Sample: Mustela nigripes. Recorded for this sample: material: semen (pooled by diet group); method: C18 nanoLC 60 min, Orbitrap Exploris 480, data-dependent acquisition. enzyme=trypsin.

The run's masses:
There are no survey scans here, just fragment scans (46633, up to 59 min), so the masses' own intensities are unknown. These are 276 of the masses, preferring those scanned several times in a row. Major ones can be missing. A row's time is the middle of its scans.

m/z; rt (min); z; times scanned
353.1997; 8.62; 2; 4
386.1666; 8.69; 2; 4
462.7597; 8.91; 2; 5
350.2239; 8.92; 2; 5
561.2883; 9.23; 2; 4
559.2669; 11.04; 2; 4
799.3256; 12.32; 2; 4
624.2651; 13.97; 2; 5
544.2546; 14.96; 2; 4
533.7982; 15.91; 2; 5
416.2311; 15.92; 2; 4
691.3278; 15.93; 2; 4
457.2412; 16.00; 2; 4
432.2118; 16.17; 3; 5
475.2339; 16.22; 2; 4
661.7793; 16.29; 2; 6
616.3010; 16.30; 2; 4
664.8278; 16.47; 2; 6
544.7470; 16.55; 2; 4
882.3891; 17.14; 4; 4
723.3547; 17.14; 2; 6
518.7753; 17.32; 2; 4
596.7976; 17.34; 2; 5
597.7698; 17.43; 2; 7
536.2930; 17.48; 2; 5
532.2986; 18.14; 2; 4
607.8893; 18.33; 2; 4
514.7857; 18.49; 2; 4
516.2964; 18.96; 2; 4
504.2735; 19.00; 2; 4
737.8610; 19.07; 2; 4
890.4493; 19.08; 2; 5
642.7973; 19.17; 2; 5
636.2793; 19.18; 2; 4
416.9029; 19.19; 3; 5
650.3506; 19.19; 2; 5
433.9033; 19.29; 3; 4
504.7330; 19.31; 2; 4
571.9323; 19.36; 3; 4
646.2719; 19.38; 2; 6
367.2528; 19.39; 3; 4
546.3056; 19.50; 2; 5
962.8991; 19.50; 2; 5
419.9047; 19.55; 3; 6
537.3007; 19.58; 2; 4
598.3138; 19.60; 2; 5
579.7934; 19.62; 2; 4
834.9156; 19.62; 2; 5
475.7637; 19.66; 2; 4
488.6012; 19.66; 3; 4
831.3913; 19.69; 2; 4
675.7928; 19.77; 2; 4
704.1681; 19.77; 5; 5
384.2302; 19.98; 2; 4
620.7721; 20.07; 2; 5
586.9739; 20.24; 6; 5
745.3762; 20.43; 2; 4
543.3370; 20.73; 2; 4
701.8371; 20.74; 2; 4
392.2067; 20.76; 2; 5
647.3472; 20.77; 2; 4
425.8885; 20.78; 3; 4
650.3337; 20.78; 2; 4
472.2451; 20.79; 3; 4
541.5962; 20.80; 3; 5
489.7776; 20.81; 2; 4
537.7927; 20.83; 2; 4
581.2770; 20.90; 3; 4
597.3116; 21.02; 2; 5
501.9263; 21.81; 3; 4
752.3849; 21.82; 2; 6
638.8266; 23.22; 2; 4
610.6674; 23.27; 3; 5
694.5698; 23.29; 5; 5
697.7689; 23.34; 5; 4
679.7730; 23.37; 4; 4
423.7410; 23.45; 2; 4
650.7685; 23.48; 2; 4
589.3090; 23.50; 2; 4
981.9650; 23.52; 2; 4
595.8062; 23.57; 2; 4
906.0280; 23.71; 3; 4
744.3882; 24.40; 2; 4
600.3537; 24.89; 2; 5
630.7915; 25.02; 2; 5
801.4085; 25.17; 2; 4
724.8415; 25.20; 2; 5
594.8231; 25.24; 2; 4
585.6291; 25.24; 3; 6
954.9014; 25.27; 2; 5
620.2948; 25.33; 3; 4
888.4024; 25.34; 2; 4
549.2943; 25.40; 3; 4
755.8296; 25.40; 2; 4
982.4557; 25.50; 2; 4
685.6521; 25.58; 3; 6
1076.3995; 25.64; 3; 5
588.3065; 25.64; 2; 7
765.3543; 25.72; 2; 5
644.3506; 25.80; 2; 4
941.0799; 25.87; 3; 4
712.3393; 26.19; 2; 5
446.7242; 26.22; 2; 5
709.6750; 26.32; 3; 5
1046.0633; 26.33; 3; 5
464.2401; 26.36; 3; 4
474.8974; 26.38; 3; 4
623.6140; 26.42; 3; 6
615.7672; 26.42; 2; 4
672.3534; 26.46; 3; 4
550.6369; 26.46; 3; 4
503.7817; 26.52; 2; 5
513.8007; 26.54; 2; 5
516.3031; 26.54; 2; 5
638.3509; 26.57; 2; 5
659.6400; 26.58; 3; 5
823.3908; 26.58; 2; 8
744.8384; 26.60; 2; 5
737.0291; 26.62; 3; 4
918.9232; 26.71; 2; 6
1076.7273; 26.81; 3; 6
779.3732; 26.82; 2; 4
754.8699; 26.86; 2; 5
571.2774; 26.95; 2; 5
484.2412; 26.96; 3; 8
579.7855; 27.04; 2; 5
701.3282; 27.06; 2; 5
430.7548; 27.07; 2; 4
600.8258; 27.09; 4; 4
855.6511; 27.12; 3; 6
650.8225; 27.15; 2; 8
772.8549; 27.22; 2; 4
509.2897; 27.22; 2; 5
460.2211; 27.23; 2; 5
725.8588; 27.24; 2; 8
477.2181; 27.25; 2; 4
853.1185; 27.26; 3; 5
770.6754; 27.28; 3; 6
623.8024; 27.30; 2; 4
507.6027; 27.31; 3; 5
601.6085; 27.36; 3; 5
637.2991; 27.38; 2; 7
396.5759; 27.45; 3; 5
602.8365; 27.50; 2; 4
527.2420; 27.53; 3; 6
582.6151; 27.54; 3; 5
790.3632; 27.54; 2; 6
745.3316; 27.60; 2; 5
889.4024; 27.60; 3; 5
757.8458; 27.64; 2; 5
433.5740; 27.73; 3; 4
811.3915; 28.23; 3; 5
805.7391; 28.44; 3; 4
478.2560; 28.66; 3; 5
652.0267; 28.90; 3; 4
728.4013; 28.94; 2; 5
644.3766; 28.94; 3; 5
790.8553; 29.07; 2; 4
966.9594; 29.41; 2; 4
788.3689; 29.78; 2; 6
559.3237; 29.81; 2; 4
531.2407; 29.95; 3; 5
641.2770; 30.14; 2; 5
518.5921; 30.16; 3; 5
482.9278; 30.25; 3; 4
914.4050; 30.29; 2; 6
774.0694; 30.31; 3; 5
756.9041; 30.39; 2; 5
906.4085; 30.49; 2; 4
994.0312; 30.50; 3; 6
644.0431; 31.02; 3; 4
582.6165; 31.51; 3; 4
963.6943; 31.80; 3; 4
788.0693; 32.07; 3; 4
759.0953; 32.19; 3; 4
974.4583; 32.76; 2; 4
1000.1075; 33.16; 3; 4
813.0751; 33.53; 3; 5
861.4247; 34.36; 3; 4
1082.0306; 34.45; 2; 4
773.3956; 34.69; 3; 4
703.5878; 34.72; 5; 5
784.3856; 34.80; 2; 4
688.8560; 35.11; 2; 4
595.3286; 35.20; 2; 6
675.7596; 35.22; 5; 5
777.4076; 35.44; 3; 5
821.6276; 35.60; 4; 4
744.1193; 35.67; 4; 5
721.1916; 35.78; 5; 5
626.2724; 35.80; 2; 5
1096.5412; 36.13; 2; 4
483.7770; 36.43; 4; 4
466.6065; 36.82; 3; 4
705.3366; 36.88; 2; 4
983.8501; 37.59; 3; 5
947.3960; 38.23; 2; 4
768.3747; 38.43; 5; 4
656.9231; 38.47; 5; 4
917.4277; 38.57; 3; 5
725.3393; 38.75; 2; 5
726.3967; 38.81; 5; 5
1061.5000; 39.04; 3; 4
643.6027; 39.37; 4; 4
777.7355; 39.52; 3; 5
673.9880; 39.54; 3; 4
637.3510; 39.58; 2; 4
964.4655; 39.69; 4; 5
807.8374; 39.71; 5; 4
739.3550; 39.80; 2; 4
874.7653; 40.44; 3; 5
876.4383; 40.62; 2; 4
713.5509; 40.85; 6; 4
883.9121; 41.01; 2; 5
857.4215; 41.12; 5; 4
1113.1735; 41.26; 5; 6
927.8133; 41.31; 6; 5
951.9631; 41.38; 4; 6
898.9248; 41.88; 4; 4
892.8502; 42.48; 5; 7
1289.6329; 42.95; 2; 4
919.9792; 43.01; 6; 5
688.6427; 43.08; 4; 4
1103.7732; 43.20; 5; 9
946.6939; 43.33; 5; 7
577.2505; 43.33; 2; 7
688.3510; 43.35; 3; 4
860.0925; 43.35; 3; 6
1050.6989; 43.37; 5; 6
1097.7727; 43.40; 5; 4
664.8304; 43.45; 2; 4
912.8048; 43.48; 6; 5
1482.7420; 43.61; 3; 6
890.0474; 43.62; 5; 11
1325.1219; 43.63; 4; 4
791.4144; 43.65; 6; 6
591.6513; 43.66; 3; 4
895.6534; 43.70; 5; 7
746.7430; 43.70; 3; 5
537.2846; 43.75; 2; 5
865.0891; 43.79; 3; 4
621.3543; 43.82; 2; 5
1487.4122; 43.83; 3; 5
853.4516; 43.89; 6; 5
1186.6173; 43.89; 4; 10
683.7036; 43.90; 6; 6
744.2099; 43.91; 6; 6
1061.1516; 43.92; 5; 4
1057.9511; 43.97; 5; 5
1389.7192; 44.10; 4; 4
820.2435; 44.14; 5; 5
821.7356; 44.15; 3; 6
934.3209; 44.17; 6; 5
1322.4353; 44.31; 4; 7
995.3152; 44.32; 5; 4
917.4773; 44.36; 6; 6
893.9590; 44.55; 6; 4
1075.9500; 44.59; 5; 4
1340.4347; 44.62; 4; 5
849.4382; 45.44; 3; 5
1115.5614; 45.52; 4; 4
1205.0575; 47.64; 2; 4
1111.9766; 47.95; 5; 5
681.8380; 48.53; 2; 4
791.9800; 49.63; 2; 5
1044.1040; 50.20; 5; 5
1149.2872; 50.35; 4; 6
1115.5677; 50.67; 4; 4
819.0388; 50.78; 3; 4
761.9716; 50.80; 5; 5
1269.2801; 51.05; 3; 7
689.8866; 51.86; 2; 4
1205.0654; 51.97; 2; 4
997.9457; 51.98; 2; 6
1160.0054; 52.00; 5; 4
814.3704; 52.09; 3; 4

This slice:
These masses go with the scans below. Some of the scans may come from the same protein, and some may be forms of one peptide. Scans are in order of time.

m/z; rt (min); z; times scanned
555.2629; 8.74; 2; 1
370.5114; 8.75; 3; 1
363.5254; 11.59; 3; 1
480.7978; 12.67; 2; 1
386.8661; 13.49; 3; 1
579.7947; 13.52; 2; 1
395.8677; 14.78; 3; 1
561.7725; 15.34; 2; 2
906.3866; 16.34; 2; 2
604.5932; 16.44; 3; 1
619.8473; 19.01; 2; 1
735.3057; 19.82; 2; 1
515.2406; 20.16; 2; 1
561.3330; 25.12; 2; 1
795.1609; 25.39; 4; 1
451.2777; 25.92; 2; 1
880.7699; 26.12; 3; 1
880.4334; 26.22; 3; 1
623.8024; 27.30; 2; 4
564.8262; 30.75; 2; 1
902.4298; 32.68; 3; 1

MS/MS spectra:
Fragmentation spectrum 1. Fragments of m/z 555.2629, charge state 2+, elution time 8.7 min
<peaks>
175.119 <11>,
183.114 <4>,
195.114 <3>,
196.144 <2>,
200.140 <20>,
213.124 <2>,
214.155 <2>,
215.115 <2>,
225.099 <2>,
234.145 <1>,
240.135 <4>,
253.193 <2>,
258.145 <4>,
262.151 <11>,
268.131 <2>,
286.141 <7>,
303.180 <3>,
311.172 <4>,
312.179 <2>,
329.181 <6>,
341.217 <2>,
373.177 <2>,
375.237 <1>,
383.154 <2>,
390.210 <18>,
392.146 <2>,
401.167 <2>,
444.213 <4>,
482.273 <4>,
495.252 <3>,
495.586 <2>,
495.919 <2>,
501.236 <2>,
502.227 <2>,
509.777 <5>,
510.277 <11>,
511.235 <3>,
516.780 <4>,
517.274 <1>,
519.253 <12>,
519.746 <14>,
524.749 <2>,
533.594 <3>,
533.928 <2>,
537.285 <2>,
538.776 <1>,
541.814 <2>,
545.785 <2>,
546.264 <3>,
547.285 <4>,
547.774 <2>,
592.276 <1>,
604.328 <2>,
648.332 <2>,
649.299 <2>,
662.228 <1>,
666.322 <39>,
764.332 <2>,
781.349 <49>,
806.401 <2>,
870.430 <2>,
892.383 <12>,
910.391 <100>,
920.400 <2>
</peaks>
Peak assignments: 175.119 -> y(1), 183.114 -> b(2)-NH3, 200.140 -> b(2), 215.115 -> y(2)-NH3, 240.135 -> internal-KE-H2O, 258.145 -> internal-KE, 303.180 -> y(3), 311.172 -> b(3)-H2O, 329.181 -> b(3), 390.210 -> y(4), 392.146 -> internal-EDF, 444.213 -> b(4), 502.227 -> y(5)-NH3, 511.235 -> y(9)-NH3^2+, 519.253 -> y(5), 519.746 -> y(9)^2+, 546.264 -> precursor-H2O^2+, 649.299 -> y(6)-NH3, 666.322 -> y(6), 781.349 -> y(7), 892.383 -> y(8)-H2O, 910.391 -> y(8)
Candidates, best first: {"AKEDFESAGR": "very strong"}
From: Hyaluronidase (SPAM1, A0A8U0NMP2, Mustela putorius)

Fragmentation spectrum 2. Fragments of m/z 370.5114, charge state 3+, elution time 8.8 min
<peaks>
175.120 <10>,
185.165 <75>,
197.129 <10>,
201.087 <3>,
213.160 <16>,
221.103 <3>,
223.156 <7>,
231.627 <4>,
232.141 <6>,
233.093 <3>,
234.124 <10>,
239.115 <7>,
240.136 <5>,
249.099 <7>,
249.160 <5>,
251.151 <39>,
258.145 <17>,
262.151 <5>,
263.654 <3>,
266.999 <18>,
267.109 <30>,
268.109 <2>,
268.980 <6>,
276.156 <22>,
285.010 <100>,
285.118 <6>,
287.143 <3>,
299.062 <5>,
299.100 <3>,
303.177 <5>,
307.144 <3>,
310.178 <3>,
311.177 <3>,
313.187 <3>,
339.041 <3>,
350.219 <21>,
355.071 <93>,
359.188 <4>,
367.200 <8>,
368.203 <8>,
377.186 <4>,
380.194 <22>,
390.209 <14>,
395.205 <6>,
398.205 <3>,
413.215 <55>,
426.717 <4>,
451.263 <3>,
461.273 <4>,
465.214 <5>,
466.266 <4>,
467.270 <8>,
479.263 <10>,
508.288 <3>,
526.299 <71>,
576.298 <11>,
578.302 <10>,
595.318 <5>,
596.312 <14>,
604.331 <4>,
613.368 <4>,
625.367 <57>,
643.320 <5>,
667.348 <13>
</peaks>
The same neutral mass as scan 1, in a different charge state and at about the same time. Recurring here: that scan's y(1), y(3) and y(4).
Peak assignments: 175.120 -> y(1), 232.141 -> y(2), 303.177 -> y(3), 311.177 -> b(3)-H2O, 390.209 -> y(4)
Candidates, best first: {"AKEDFESAGR": "strong"}
From: Hyaluronidase (SPAM1, A0A8U0NMP2, Mustela putorius)

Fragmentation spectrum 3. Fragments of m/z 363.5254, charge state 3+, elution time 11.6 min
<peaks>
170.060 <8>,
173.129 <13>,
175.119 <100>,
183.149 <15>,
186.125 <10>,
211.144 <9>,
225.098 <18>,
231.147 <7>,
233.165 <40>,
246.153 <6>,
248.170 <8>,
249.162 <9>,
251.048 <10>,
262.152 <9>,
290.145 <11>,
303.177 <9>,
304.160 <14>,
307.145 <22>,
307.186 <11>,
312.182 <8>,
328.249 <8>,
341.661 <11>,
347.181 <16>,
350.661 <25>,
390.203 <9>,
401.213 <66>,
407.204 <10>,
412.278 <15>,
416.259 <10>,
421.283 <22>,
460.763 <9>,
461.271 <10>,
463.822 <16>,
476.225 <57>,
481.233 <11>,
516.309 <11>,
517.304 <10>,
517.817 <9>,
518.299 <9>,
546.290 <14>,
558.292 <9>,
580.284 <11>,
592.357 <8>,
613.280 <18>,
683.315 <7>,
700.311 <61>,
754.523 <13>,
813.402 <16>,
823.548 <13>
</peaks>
Peak assignments: 175.119 -> y(1), 186.125 -> b(3)-H2O^2+, 225.098 -> internal-SH, 290.145 -> y(2), 307.145 -> y(4)^2+, 341.661 -> y(5)-H2O^2+, 350.661 -> y(5)^2+, 407.204 -> y(6)^2+, 476.225 -> y(3), 613.280 -> y(4), 700.311 -> y(5), 813.402 -> y(6)
Candidates, best first: {"KFLSHWDR": "very strong"}
From: Enoyl-CoA hydratase, mitochondrial (LOC101688396, A0A8U0RVA0, Mustela putorius)

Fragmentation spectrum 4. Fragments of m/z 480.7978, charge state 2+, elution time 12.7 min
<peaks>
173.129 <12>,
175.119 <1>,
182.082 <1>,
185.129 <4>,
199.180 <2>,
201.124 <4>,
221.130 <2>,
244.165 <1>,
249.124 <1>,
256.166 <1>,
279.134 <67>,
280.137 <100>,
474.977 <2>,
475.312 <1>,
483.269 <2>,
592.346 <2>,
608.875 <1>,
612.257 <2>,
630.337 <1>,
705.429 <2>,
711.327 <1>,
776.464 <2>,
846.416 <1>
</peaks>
Peak assignments: 185.129 -> b(2), 244.165 -> y(2), 256.166 -> b(3), 592.346 -> y(5), 705.429 -> y(6), 776.464 -> y(7)
Candidates, best first: {"ALALGYKPK": "strong"}
From: Trifunctional enzyme subunit beta, mitochondrial (HADHB, M3YAW3, Mustela putorius)

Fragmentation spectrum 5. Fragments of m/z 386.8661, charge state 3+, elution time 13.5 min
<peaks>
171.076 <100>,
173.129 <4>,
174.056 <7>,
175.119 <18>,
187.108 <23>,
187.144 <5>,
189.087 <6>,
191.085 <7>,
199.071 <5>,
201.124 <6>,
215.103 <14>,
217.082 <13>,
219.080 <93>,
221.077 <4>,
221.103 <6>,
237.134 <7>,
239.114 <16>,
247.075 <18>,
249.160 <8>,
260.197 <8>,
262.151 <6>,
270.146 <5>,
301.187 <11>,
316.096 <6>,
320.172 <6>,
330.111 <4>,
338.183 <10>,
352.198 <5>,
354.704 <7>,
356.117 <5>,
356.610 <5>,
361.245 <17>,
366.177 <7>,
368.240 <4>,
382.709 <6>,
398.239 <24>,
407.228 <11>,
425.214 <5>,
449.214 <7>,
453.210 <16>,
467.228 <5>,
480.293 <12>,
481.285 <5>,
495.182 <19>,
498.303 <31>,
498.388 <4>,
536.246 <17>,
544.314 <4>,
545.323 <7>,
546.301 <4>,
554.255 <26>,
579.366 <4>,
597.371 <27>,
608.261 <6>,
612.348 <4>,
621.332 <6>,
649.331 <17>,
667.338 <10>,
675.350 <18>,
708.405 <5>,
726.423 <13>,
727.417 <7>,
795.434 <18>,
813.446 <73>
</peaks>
Peak assignments: 187.108 -> a(2), 215.103 -> b(2), 260.197 -> y(2), 320.172 -> internal-VHT-H2O, 338.183 -> internal-VHT, 352.198 -> internal-HTI, 354.704 -> y(6)-H2O^2+, 361.245 -> y(3), 366.177 -> internal-EVH, 407.228 -> y(7)^2+, 453.210 -> internal-SEVH, 467.228 -> internal-EVHT, 480.293 -> y(4)-H2O, 498.303 -> y(4), 579.366 -> y(5)-H2O, 597.371 -> y(5), 708.405 -> y(6)-H2O, 795.434 -> y(7)-H2O, 813.446 -> y(7)
Candidates, best first: {"VDMSEVHTIK": "very strong"}
From: Hyaluronidase (SPAM1, A0A8U0NMP2, Mustela putorius)

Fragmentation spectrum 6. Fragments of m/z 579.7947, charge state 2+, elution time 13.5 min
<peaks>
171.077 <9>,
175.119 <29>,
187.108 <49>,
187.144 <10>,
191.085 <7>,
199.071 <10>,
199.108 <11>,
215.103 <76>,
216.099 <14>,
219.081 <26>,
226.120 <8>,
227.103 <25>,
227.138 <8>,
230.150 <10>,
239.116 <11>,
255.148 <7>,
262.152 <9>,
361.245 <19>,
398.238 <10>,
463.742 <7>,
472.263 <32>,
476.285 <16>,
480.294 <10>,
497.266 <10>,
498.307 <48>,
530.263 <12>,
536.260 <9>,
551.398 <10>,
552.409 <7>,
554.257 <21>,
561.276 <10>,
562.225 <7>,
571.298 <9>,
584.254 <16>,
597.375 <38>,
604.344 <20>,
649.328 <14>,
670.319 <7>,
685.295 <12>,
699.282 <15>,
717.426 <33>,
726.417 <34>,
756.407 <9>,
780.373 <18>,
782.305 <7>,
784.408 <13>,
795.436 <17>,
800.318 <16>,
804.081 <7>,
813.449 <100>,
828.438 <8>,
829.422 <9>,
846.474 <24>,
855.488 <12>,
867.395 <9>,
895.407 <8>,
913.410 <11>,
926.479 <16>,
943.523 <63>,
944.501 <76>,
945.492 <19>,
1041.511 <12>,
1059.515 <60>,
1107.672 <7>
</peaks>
Same neutral mass as scan 5, at another charge and at about the same time. The peaks in common include that scan's b(2), y(3), y(4), y(5) and y(7).
Peak assignments: 187.108 -> a(2), 191.085 -> internal-MS-CO, 215.103 -> b(2), 219.081 -> internal-MS, 239.116 -> internal-HT, 361.245 -> y(3), 463.742 -> y(8)-H2O^2+, 480.294 -> y(4)-H2O, 498.307 -> y(4), 530.263 -> y(9)^2+, 562.225 -> b(5), 597.375 -> y(5), 726.417 -> y(6), 795.436 -> y(7)-H2O, 813.449 -> y(7), 926.479 -> y(8)-H2O, 944.501 -> y(8), 1041.511 -> y(9)-H2O, 1059.515 -> y(9)
Candidates, best first: {"VDMSEVHTIK": "very strong"}
From: Hyaluronidase (SPAM1, A0A8U0NMP2, Mustela putorius)

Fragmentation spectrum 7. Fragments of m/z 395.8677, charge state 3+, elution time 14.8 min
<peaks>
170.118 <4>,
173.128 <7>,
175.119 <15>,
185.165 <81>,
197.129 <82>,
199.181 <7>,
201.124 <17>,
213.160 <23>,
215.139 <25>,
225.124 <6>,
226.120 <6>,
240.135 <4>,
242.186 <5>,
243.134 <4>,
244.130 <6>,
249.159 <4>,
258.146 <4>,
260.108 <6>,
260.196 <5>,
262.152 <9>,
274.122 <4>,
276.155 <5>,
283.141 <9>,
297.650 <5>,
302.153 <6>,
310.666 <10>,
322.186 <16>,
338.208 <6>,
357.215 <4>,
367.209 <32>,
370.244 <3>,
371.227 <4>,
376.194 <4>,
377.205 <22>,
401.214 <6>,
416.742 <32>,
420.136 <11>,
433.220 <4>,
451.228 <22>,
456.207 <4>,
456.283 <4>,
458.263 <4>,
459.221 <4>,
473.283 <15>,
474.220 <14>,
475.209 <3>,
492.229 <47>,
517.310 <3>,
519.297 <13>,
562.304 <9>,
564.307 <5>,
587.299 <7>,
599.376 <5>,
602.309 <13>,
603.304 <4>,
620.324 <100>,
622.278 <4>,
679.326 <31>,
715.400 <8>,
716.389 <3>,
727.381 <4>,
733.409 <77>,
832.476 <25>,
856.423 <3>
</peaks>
Peak assignments: 175.119 -> y(1), 226.120 -> y(3)^2+, 322.186 -> y(2), 433.220 -> y(3)-H2O, 451.228 -> y(3), 459.221 -> b(4), 564.307 -> y(4), 622.278 -> b(5), 727.381 -> y(5), 856.423 -> y(6)
Candidates, best first: {"SNKEYLEFR": "strong"}
From: Nipsnap homolog 1 (NIPSNAP1, M3YPF2, Mustela putorius)

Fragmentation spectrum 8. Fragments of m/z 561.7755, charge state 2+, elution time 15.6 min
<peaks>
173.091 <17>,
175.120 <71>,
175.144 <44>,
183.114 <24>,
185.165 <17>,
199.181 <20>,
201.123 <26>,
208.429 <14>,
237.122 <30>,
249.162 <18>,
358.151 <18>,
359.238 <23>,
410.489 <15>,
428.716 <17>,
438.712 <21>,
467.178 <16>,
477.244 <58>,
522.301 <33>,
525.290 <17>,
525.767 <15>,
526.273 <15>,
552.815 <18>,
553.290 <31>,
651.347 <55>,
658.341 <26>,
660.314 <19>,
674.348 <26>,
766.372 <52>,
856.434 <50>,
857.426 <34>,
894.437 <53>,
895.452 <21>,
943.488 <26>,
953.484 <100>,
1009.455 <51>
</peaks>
Peak assignments: 175.120 -> y(1), 201.123 -> a(2), 359.238 -> y(3), 438.712 -> y(7)-H2O^2+, 522.301 -> y(4), 651.347 -> y(5), 766.372 -> y(6), 894.437 -> y(7), 1009.455 -> y(8)
Candidates, best first: {"LDQDEYALR": "very strong"}
From: Trifunctional enzyme subunit beta, mitochondrial (HADHB, M3YAW3, Mustela putorius)

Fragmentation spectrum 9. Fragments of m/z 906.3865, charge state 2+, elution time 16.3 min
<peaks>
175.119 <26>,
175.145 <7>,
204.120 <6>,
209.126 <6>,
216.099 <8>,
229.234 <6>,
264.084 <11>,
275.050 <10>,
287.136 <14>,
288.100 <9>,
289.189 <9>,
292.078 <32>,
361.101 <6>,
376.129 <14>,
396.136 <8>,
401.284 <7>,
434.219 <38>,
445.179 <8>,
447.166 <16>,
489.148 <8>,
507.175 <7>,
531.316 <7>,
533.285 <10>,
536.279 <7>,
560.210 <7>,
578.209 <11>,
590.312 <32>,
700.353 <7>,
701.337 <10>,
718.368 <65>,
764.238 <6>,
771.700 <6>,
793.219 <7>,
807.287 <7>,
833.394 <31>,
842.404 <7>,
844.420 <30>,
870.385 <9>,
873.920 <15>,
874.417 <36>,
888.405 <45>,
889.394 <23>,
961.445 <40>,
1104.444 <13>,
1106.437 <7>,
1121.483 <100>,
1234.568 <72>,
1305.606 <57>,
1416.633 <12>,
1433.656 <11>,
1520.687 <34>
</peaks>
Peak assignments: 175.119 -> y(1), 216.099 -> internal-SQ, 264.084 -> a(2), 287.136 -> internal-SQA, 292.078 -> b(2), 361.101 -> b(3)-H2O, 376.129 -> internal-C[Carbamidomethyl]SQ, 434.219 -> y(3), 447.166 -> internal-C[Carbamidomethyl]SQA, 533.285 -> y(4), 578.209 -> b(5), 590.312 -> y(5), 701.337 -> y(6)-NH3, 718.368 -> y(6), 833.394 -> y(7), 961.445 -> y(8), 1121.483 -> y(9), 1234.568 -> y(10), 1305.606 -> y(11), 1416.633 -> y(12)-NH3, 1433.656 -> y(12), 1520.687 -> y(13)
Candidates, best first: {"MC[Carbamidomethyl]SQALC[Carbamidomethyl]QDQGVC[Carbamidomethyl]VR": "very strong"}
From: Hyaluronidase (SPAM1, A0A8U0NMP2, Mustela putorius)

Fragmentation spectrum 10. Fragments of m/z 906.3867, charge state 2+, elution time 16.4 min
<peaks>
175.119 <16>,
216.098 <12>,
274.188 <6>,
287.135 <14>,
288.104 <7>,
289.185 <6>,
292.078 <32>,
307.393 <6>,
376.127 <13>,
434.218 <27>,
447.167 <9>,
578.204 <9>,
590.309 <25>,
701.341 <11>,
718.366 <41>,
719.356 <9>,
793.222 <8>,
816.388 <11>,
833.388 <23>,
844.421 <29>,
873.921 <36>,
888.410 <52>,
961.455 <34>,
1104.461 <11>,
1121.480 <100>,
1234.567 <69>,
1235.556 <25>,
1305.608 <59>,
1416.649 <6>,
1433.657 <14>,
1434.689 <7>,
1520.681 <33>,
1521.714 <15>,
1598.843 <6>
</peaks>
Same precursor as scan 9 and at about the same time. Shared peaks include that scan's y(6), y(7), y(8), y(9), y(10), y(11), y(12) and y(13).
Peak assignments: 175.119 -> y(1), 216.098 -> internal-SQ, 274.188 -> y(2), 287.135 -> internal-SQA, 292.078 -> b(2), 376.127 -> internal-C[Carbamidomethyl]SQ, 434.218 -> y(3), 447.167 -> internal-C[Carbamidomethyl]SQA, 578.204 -> b(5), 590.309 -> y(5), 701.341 -> y(6)-NH3, 718.366 -> y(6), 833.388 -> y(7), 961.455 -> y(8), 1104.461 -> y(9)-NH3, 1121.480 -> y(9), 1234.567 -> y(10), 1305.608 -> y(11), 1416.649 -> y(12)-NH3, 1433.657 -> y(12), 1520.681 -> y(13)
Candidates, best first: {"MC[Carbamidomethyl]SQALC[Carbamidomethyl]QDQGVC[Carbamidomethyl]VR": "very strong"}
From: Hyaluronidase (SPAM1, A0A8U0NMP2, Mustela putorius)

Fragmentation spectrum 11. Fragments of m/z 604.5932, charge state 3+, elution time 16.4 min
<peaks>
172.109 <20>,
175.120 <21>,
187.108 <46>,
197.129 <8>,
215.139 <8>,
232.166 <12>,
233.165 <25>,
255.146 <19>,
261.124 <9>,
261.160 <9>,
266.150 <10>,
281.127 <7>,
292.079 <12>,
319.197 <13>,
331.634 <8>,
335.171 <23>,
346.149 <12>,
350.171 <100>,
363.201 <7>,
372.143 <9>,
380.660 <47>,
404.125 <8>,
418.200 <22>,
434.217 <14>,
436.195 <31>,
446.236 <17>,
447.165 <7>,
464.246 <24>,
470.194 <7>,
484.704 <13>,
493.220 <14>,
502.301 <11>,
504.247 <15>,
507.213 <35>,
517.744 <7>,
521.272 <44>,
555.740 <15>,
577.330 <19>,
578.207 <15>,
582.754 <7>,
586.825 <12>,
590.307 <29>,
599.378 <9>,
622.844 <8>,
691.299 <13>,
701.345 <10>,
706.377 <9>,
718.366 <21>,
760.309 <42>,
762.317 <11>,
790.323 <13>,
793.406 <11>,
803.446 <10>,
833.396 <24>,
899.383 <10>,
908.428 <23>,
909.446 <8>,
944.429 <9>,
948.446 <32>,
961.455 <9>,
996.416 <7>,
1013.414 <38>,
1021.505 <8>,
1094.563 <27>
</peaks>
The same neutral mass as scan 9, in a different charge state and at about the same time. Shared peaks include scan 9's b(2), b(5), y(1), y(3), y(5), y(6), y(7) and y(8).
Peak assignments: 175.120 -> y(1), 292.079 -> b(2), 434.217 -> y(3), 578.207 -> b(5), 590.307 -> y(5), 691.299 -> b(6), 701.345 -> y(6)-NH3, 718.366 -> y(6), 833.396 -> y(7), 944.429 -> y(8)-NH3, 961.455 -> y(8)
Candidates, best first: {"MC[Carbamidomethyl]SQALC[Carbamidomethyl]QDQGVC[Carbamidomethyl]VR": "very strong"}
From: Hyaluronidase (SPAM1, A0A8U0NMP2, Mustela putorius)
Likely also present: DRDM[Oxidation]QQLDSELTSTR (3+, m/z 604.28): 363.201 -> y(3), 464.246 -> y(4), 577.330 -> y(5), 706.377 -> y(6), 790.323 -> b(6), 793.406 -> y(7)

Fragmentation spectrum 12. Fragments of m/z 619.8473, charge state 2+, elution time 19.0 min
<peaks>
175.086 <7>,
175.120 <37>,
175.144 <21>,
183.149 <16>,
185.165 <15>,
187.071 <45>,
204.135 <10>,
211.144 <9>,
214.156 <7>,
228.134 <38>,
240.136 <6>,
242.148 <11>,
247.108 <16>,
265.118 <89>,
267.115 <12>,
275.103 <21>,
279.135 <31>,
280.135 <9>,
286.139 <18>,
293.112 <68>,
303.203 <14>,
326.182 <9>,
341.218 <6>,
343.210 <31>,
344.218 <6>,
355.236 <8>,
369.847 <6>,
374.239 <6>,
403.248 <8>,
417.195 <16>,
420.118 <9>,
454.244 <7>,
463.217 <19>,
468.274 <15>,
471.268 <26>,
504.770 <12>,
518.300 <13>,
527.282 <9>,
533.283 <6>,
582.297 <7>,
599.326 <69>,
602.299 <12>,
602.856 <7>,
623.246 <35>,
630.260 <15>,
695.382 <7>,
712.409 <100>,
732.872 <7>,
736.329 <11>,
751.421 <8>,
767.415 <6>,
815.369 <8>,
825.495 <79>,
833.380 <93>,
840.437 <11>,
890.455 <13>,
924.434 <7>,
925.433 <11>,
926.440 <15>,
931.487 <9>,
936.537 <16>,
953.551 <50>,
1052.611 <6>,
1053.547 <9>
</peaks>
Peak assignments: 175.120 -> y(1), 187.071 -> b(2), 286.139 -> b(3), 326.182 -> y(3)-NH3, 341.218 -> internal-VQL, 343.210 -> y(3), 355.236 -> internal-QLL, 454.244 -> y(4)-NH3, 471.268 -> y(4), 518.300 -> y(9)-NH3^2+, 527.282 -> b(5), 582.297 -> y(5)-NH3, 599.326 -> y(5), 695.382 -> y(6)-NH3, 712.409 -> y(6), 825.495 -> y(7), 953.551 -> y(8), 1052.611 -> y(9)
Candidates, best first: {"GEVQLLQQPAR": "very strong"}
From: Spermatogenesis-associated protein 32 isoform X1 (SPATA32, A0A8U0V2V9, Mustela putorius)

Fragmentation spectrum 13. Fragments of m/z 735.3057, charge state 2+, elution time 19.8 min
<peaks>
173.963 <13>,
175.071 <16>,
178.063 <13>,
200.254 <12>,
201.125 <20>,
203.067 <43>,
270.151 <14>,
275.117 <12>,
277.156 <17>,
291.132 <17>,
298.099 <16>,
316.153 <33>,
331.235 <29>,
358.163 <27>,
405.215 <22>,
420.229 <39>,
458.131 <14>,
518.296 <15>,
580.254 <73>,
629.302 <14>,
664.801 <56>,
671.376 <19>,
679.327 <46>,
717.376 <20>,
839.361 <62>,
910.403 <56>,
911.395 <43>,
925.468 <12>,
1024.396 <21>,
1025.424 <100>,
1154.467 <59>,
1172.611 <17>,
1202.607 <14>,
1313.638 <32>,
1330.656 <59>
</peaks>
Peak assignments: 175.071 -> a(2), 203.067 -> b(2), 316.153 -> b(3), 358.163 -> internal-DLE, 420.229 -> y(3), 580.254 -> y(4), 679.327 -> y(5), 839.361 -> y(6), 910.403 -> y(7), 1025.424 -> y(8), 1154.467 -> y(9)
Candidates, best first: {"SDLEDAC[Carbamidomethyl]VC[Carbamidomethyl]C[Carbamidomethyl]IK": "very strong"}
From: Spermatogenesis-associated protein 32 isoform X1 (SPATA32, A0A8U0V2V9, Mustela putorius)

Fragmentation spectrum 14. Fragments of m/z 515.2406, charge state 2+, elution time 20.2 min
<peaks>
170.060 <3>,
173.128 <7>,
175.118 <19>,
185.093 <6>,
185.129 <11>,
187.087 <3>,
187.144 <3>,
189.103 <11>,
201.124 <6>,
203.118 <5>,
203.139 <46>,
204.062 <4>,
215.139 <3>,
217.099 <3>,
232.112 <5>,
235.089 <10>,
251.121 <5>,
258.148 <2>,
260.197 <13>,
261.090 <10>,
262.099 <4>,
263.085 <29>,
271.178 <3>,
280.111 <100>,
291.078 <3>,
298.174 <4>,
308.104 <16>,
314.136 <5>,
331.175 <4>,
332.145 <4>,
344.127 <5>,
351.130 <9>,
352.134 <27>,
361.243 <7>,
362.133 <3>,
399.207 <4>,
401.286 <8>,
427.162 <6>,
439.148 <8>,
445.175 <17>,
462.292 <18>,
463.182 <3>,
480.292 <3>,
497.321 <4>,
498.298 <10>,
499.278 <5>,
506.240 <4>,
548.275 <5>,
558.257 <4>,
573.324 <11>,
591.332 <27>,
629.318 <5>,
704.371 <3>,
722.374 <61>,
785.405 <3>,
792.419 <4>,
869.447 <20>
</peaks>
Peak assignments: 187.144 -> internal-TL-CO, 215.139 -> internal-TL, 260.197 -> y(2), 261.090 -> internal-ME, 280.111 -> a(2), 308.104 -> b(2), 314.136 -> internal-ETT-H2O, 332.145 -> internal-ETT, 361.243 -> y(3), 439.148 -> b(3), 462.292 -> y(4), 463.182 -> internal-METT, 506.240 -> precursor-H2O^2+, 573.324 -> y(5)-H2O, 591.332 -> y(5), 704.371 -> y(6)-H2O, 722.374 -> y(6), 869.447 -> y(7)
Candidates, best first: {"C[Carbamidomethyl]FMETTLK": "very strong"}
From: Hyaluronidase (SPAM1, A0A8U0NMP2, Mustela putorius)

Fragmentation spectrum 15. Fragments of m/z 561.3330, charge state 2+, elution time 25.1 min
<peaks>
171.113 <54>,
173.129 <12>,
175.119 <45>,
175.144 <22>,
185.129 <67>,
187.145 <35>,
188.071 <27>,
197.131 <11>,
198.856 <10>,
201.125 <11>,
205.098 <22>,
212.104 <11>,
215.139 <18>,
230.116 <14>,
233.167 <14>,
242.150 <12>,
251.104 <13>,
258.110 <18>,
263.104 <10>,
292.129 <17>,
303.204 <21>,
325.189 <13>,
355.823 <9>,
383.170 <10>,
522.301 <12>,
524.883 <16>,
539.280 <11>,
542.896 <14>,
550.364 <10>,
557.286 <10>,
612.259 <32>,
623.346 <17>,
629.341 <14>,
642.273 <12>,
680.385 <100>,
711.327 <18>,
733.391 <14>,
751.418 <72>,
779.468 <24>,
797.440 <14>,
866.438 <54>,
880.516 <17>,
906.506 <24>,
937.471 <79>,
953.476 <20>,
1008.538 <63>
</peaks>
Peak assignments: 171.113 -> b(2), 212.104 -> internal-GAT-H2O, 230.116 -> internal-GAT, 242.150 -> b(3), 303.204 -> y(3), 325.189 -> b(4)-H2O, 779.468 -> y(7), 880.516 -> y(8)
Candidates, best first: {"LGATVYTIGVK": "moderate"}
From: Anthrax toxin receptor-like (ANTXRL, A0A8U0USK5, Mustela putorius), if the peptide is right

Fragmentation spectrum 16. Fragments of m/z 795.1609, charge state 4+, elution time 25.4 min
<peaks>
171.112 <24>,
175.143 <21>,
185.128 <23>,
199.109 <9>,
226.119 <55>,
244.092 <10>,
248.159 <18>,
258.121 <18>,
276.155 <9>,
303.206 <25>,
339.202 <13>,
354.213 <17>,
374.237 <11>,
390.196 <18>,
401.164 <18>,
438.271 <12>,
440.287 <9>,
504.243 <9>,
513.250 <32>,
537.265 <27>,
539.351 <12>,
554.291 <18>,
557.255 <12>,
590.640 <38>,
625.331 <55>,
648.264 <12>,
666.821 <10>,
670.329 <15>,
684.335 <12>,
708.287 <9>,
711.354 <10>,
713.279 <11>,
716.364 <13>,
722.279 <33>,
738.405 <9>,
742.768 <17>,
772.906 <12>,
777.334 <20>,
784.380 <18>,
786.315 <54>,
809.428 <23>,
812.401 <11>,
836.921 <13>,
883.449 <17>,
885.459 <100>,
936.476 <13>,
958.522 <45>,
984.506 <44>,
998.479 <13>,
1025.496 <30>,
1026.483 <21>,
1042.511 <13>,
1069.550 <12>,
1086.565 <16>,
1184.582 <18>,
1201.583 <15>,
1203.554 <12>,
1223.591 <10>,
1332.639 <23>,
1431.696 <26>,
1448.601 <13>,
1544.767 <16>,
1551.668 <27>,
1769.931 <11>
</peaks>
Peak assignments: 185.128 -> b(2), 248.159 -> y(2), 339.202 -> internal-LPQ, 354.213 -> internal-PQK, 401.164 -> internal-PSTD, 438.271 -> internal-PQLV, 554.291 -> internal-PQKAE, 590.640 -> y(15)^3+, 625.331 -> internal-PQKAEA, 666.821 -> y(11)^2+, 684.335 -> internal-PQLVMD, 716.364 -> y(12)^2+, 738.405 -> b(7), 772.906 -> y(13)^2+, 836.921 -> y(14)^2+, 885.459 -> y(15)^2+, 958.522 -> y(8), 984.506 -> y(17)^2+, 1069.550 -> y(9)-NH3, 1086.565 -> y(9), 1184.582 -> y(21)^2+, 1201.583 -> y(10), 1332.639 -> y(11), 1431.696 -> y(12), 1544.767 -> y(28)-NH3^2+, 1769.931 -> y(15)
Candidates, best first: {"ALPQKAEAPSTDPTPQLVMDQPEKENLTK with an M+1 precursor": "strong"}
From: Spermatogenesis-associated protein 32 isoform X1 (SPATA32, A0A8U0V2V9, Mustela putorius)

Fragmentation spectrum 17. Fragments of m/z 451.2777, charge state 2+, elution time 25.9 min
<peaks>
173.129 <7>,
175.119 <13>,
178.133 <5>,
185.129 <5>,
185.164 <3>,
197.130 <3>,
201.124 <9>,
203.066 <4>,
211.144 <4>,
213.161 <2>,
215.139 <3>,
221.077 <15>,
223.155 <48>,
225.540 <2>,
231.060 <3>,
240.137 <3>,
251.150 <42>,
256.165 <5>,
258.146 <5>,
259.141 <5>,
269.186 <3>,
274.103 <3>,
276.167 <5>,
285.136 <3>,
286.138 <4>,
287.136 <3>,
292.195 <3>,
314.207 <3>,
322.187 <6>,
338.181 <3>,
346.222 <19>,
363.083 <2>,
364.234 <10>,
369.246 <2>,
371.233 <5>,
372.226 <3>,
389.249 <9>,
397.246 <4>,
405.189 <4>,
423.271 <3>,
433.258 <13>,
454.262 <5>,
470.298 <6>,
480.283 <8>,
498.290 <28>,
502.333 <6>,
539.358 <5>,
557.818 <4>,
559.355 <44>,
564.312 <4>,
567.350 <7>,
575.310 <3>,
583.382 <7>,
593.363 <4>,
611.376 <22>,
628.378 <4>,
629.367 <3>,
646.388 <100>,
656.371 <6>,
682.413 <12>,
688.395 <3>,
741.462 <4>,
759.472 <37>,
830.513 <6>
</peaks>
Peak assignments: 175.119 -> y(1), 256.165 -> b(3), 258.146 -> internal-LSG, 259.141 -> y(2)-NH3, 276.167 -> y(2), 372.226 -> y(3)-NH3, 389.249 -> y(3), 502.333 -> y(4), 559.355 -> y(5), 628.378 -> y(6)-H2O, 629.367 -> y(6)-NH3, 646.388 -> y(6), 741.462 -> y(7)-H2O, 759.472 -> y(7), 830.513 -> y(8)
Candidates, best first: {"AALSGLLTR": "very strong"}
From: Trifunctional enzyme subunit beta, mitochondrial (HADHB, M3YAW3, Mustela putorius)

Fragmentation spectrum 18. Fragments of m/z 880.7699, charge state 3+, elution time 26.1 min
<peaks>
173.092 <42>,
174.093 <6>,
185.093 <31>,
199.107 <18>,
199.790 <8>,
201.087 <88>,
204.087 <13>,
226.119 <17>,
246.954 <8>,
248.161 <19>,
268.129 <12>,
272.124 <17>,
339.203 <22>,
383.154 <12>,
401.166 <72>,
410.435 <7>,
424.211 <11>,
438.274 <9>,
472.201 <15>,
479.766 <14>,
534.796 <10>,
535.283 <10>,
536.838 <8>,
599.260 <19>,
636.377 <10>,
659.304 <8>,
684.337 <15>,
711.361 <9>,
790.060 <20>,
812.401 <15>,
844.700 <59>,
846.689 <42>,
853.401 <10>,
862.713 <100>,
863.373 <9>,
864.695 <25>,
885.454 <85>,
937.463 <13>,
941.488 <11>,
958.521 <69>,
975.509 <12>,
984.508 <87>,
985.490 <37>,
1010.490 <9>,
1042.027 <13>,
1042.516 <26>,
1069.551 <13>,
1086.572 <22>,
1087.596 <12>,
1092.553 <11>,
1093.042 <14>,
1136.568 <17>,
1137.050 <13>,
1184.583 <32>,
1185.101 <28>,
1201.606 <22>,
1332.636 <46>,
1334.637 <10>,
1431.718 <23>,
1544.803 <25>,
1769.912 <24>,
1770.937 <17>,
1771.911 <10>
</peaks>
Peak assignments: 173.092 -> a(2), 185.093 -> internal-PS, 199.107 -> internal-PT, 201.087 -> b(2), 226.119 -> internal-PQ, 248.161 -> y(2), 272.124 -> b(3), 339.203 -> internal-PQL, 401.166 -> internal-PSTD, 438.274 -> internal-PQLV, 479.766 -> y(8)^2+, 534.796 -> y(9)-H2O^2+, 535.283 -> y(9)-NH3^2+, 636.377 -> internal-PTPQLV, 684.337 -> internal-PQLVMD, 790.060 -> y(21)^3+, 885.454 -> y(15)^2+, 941.488 -> y(8)-NH3, 958.521 -> y(8), 975.509 -> y(17)-H2O^2+, 984.508 -> y(17)^2+, 1042.027 -> y(18)^2+, 1069.551 -> y(9)-NH3, 1086.572 -> y(9), 1092.553 -> y(19)^2+, 1184.583 -> y(21)^2+, 1201.606 -> y(10), 1332.636 -> y(11), 1431.718 -> y(12), 1544.803 -> y(13), 1769.912 -> y(15)
Candidates, best first: {"AEAPSTDPTPQLVMDQPEKENLTK with an M+1 precursor": "very strong"}
From: Spermatogenesis-associated protein 32 isoform X1 (SPATA32, A0A8U0V2V9, Mustela putorius)

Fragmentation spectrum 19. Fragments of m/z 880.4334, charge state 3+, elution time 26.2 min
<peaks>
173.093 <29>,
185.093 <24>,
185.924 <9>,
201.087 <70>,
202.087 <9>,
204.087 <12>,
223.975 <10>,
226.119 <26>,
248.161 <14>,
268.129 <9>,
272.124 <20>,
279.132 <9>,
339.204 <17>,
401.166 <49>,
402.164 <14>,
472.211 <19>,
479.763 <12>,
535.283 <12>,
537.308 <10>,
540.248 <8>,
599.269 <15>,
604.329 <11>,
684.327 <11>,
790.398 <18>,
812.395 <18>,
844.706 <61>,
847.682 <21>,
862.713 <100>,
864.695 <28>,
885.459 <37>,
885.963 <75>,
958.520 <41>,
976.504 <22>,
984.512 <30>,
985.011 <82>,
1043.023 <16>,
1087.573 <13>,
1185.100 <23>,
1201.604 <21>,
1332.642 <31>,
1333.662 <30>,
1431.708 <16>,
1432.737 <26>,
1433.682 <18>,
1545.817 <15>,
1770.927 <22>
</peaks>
Peak assignments: 173.093 -> a(2), 201.087 -> b(2), 248.161 -> y(2), 272.124 -> b(3), 339.204 -> internal-PQL, 401.166 -> internal-PSTD, 479.763 -> y(8)^2+, 535.283 -> y(9)-NH3^2+, 599.269 -> internal-PSTDPT, 604.329 -> y(5), 885.459 -> y(15)^2+, 885.963 -> y(15)^2+ isotope, 958.520 -> y(8), 984.512 -> y(17)^2+, 1201.604 -> y(10), 1332.642 -> y(11), 1431.708 -> y(12)
Candidates, best first: {"AEAPSTDPTPQLVMDQPEKENLTK": "strong"}
From: Spermatogenesis-associated protein 32 isoform X1 (SPATA32, A0A8U0V2V9, Mustela putorius)

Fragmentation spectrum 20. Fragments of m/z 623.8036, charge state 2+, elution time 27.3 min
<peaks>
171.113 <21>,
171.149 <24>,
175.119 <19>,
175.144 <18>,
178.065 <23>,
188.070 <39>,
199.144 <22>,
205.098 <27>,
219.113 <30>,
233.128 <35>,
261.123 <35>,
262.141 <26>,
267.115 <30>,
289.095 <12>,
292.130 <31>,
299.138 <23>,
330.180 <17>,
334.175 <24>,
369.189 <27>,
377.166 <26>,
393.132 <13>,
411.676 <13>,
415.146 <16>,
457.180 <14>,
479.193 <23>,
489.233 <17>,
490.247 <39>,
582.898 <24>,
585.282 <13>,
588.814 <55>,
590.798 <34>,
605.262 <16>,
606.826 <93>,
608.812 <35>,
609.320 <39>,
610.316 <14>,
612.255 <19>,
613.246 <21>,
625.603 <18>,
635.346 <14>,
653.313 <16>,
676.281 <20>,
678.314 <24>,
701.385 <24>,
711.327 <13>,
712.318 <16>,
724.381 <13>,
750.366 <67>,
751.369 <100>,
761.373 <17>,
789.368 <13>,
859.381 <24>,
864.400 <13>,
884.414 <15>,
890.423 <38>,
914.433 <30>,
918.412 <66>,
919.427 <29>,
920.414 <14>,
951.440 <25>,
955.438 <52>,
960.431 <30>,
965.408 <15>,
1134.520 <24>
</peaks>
Peak assignments: 171.113 -> b(2), 262.141 -> y(2), 334.175 -> b(3), 377.166 -> y(3), 490.247 -> y(4), 653.313 -> y(5), 750.366 -> y(6)
Candidates, best first: {"LGYYPYIDDK": "strong"}
From: Hyaluronidase (SPAM1, A0A8U0NMP2, Mustela putorius)

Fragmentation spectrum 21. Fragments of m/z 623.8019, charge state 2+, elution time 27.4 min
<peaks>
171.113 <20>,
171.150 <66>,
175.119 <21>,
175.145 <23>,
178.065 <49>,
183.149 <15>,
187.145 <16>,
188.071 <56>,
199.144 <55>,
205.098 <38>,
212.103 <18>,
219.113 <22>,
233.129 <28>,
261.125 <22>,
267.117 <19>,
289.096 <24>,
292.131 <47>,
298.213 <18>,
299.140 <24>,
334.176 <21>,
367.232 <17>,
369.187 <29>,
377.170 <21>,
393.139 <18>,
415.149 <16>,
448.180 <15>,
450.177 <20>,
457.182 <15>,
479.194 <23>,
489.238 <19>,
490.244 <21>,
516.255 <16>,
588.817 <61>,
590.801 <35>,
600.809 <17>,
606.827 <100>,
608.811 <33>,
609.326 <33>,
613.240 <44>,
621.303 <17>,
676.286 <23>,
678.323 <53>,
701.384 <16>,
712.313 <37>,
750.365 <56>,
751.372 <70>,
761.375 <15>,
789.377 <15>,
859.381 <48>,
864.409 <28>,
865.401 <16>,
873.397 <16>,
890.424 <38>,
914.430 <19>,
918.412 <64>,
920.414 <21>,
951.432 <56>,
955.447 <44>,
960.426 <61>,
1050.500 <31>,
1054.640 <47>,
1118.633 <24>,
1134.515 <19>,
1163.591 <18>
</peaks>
Same precursor as scan 20 and at about the same time. The peaks in common include scan 20's b(2), b(3), y(3), y(4) and y(6).
Peak assignments: 171.113 -> b(2), 334.176 -> b(3), 377.170 -> y(3), 490.244 -> y(4), 750.365 -> y(6)
Candidates, best first: {"LGYYPYIDDK": "strong"}
From: Hyaluronidase (SPAM1, A0A8U0NMP2, Mustela putorius)

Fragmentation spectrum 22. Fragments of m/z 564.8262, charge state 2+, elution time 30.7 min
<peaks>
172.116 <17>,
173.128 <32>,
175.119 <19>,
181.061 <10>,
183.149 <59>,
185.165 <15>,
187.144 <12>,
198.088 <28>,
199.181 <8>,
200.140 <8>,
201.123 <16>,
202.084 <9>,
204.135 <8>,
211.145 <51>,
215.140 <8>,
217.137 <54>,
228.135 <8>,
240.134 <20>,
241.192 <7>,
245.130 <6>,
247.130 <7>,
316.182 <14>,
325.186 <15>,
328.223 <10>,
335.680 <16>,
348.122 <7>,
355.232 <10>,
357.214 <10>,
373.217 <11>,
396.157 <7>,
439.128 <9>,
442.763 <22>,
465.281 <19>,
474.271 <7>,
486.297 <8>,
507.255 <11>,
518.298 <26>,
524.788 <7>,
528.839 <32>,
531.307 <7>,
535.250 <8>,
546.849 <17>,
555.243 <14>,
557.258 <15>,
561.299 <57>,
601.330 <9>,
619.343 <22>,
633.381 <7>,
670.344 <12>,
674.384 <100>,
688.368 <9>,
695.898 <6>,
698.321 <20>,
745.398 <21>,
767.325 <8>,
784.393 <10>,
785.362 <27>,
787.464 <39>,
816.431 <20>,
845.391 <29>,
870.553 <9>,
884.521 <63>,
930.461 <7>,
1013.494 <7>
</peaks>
Peak assignments: 175.119 -> y(1), 217.137 -> a(2), 245.130 -> b(2), 373.217 -> y(3), 442.763 -> y(8)^2+, 474.271 -> y(4), 561.299 -> y(5), 674.384 -> y(6), 787.464 -> y(7), 884.521 -> y(8)
Candidates, best first: {"MLPLISTPTR": "very strong"}
From: Anthrax toxin receptor-like (ANTXRL, A0A8U0USK5, Mustela putorius)

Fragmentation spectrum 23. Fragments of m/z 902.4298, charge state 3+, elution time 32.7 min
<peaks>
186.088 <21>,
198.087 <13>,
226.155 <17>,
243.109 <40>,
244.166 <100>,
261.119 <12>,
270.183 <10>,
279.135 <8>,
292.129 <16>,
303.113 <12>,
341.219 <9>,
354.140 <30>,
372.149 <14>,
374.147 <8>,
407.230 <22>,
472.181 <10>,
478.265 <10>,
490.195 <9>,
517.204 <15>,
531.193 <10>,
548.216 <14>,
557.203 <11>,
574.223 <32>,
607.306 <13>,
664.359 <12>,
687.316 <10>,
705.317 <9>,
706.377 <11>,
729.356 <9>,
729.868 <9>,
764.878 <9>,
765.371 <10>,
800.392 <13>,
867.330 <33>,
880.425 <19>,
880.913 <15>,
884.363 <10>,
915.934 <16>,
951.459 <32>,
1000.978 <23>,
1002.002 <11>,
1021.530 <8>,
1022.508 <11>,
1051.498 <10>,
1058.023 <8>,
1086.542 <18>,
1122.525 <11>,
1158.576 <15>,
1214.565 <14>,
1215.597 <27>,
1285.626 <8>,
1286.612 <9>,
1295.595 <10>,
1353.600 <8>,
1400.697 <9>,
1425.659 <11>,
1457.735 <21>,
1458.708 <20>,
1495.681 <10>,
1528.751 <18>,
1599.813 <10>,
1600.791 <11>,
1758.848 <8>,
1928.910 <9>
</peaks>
Peak assignments: 186.088 -> internal-GQ, 226.155 -> y(2)-H2O, 243.109 -> internal-GGQ, 244.166 -> y(2), 270.183 -> internal-GLV, 292.129 -> internal-QY, 303.113 -> internal-AAC[Carbamidomethyl], 341.219 -> internal-GLVA, 354.140 -> b(4)-H2O, 372.149 -> b(4), 374.147 -> internal-AAC[Carbamidomethyl]A, 407.230 -> y(3), 478.265 -> y(4), 517.204 -> b(5)-H2O, 574.223 -> b(6)-H2O, 607.306 -> y(5), 687.316 -> b(7)-H2O, 705.317 -> b(7), 706.377 -> y(6), 729.356 -> y(14)^2+, 764.878 -> y(15)^2+, 800.392 -> y(16)^2+, 880.425 -> y(17)^2+, 915.934 -> y(18)^2+, 951.459 -> y(19)^2+, 1000.978 -> y(20)^2+, 1021.530 -> y(9), 1158.576 -> y(10), 1215.597 -> y(11), 1400.697 -> y(13), 1457.735 -> y(14), 1528.751 -> y(15), 1599.813 -> y(16)
Candidates, best first: {"EGGQYGLVAAC[Carbamidomethyl]AAGGQGHAMIVEAYPK": "very strong"}
From: Trifunctional enzyme subunit beta, mitochondrial (HADHB, M3YAW3, Mustela putorius)

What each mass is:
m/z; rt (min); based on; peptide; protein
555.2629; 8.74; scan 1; AKEDFESAGR; SPAM1
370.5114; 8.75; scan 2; AKEDFESAGR; SPAM1
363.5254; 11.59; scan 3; KFLSHWDR; Enoyl-CoA hydratase, mitochondrial (A0A8U0RVA0)
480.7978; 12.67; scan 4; ALALGYKPK; HADHB
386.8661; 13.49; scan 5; VDMSEVHTIK; SPAM1
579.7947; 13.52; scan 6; VDMSEVHTIK; SPAM1
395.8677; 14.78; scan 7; SNKEYLEFR; NIPSNAP1
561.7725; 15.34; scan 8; LDQDEYALR; HADHB
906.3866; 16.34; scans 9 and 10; MC[Carbamidomethyl]SQALC[Carbamidomethyl]QDQGVC[Carbamidomethyl]VR; SPAM1
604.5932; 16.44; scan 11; MC[Carbamidomethyl]SQALC[Carbamidomethyl]QDQGVC[Carbamidomethyl]VR; SPAM1
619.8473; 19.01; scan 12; GEVQLLQQPAR; SPATA32
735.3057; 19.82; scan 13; SDLEDAC[Carbamidomethyl]VC[Carbamidomethyl]C[Carbamidomethyl]IK; SPATA32
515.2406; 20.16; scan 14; C[Carbamidomethyl]FMETTLK; SPAM1
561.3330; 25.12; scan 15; LGATVYTIGVK (uncertain); ANTXRL, if the peptide is right
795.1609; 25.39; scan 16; ALPQKAEAPSTDPTPQLVMDQPEKENLTK with an M+1 precursor; SPATA32
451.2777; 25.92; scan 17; AALSGLLTR; HADHB
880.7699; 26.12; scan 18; AEAPSTDPTPQLVMDQPEKENLTK with an M+1 precursor; SPATA32
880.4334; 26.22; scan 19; AEAPSTDPTPQLVMDQPEKENLTK; SPATA32
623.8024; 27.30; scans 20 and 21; LGYYPYIDDK; SPAM1
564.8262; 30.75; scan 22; MLPLISTPTR; ANTXRL
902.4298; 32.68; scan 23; EGGQYGLVAAC[Carbamidomethyl]AAGGQGHAMIVEAYPK; HADHB

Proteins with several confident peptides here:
- Scans 1, 2, 5, 6, 9, 10, 11, 14, 20 and 21: 5 peptides of Hyaluronidase (SPAM1, A0A8U0NMP2, Mustela putorius). These scans cover residues 122-131, 214-231, 401-415 and 473-482 of its 527 residues.
- Scans 4, 8, 17 and 23: 4 peptides of Trifunctional enzyme subunit beta, mitochondrial (HADHB, M3YAW3, Mustela putorius). These scans cover residues 83-91, 240-248, 327-335 and 449-475 of its 475 residues.
- Scans 12, 13, 16, 18 and 19: 4 peptides of Spermatogenesis-associated protein 32 isoform X1 (SPATA32, A0A8U0V2V9, Mustela putorius). These scans cover residues 340-351, 415-443 and 485-495 of its 574 residues.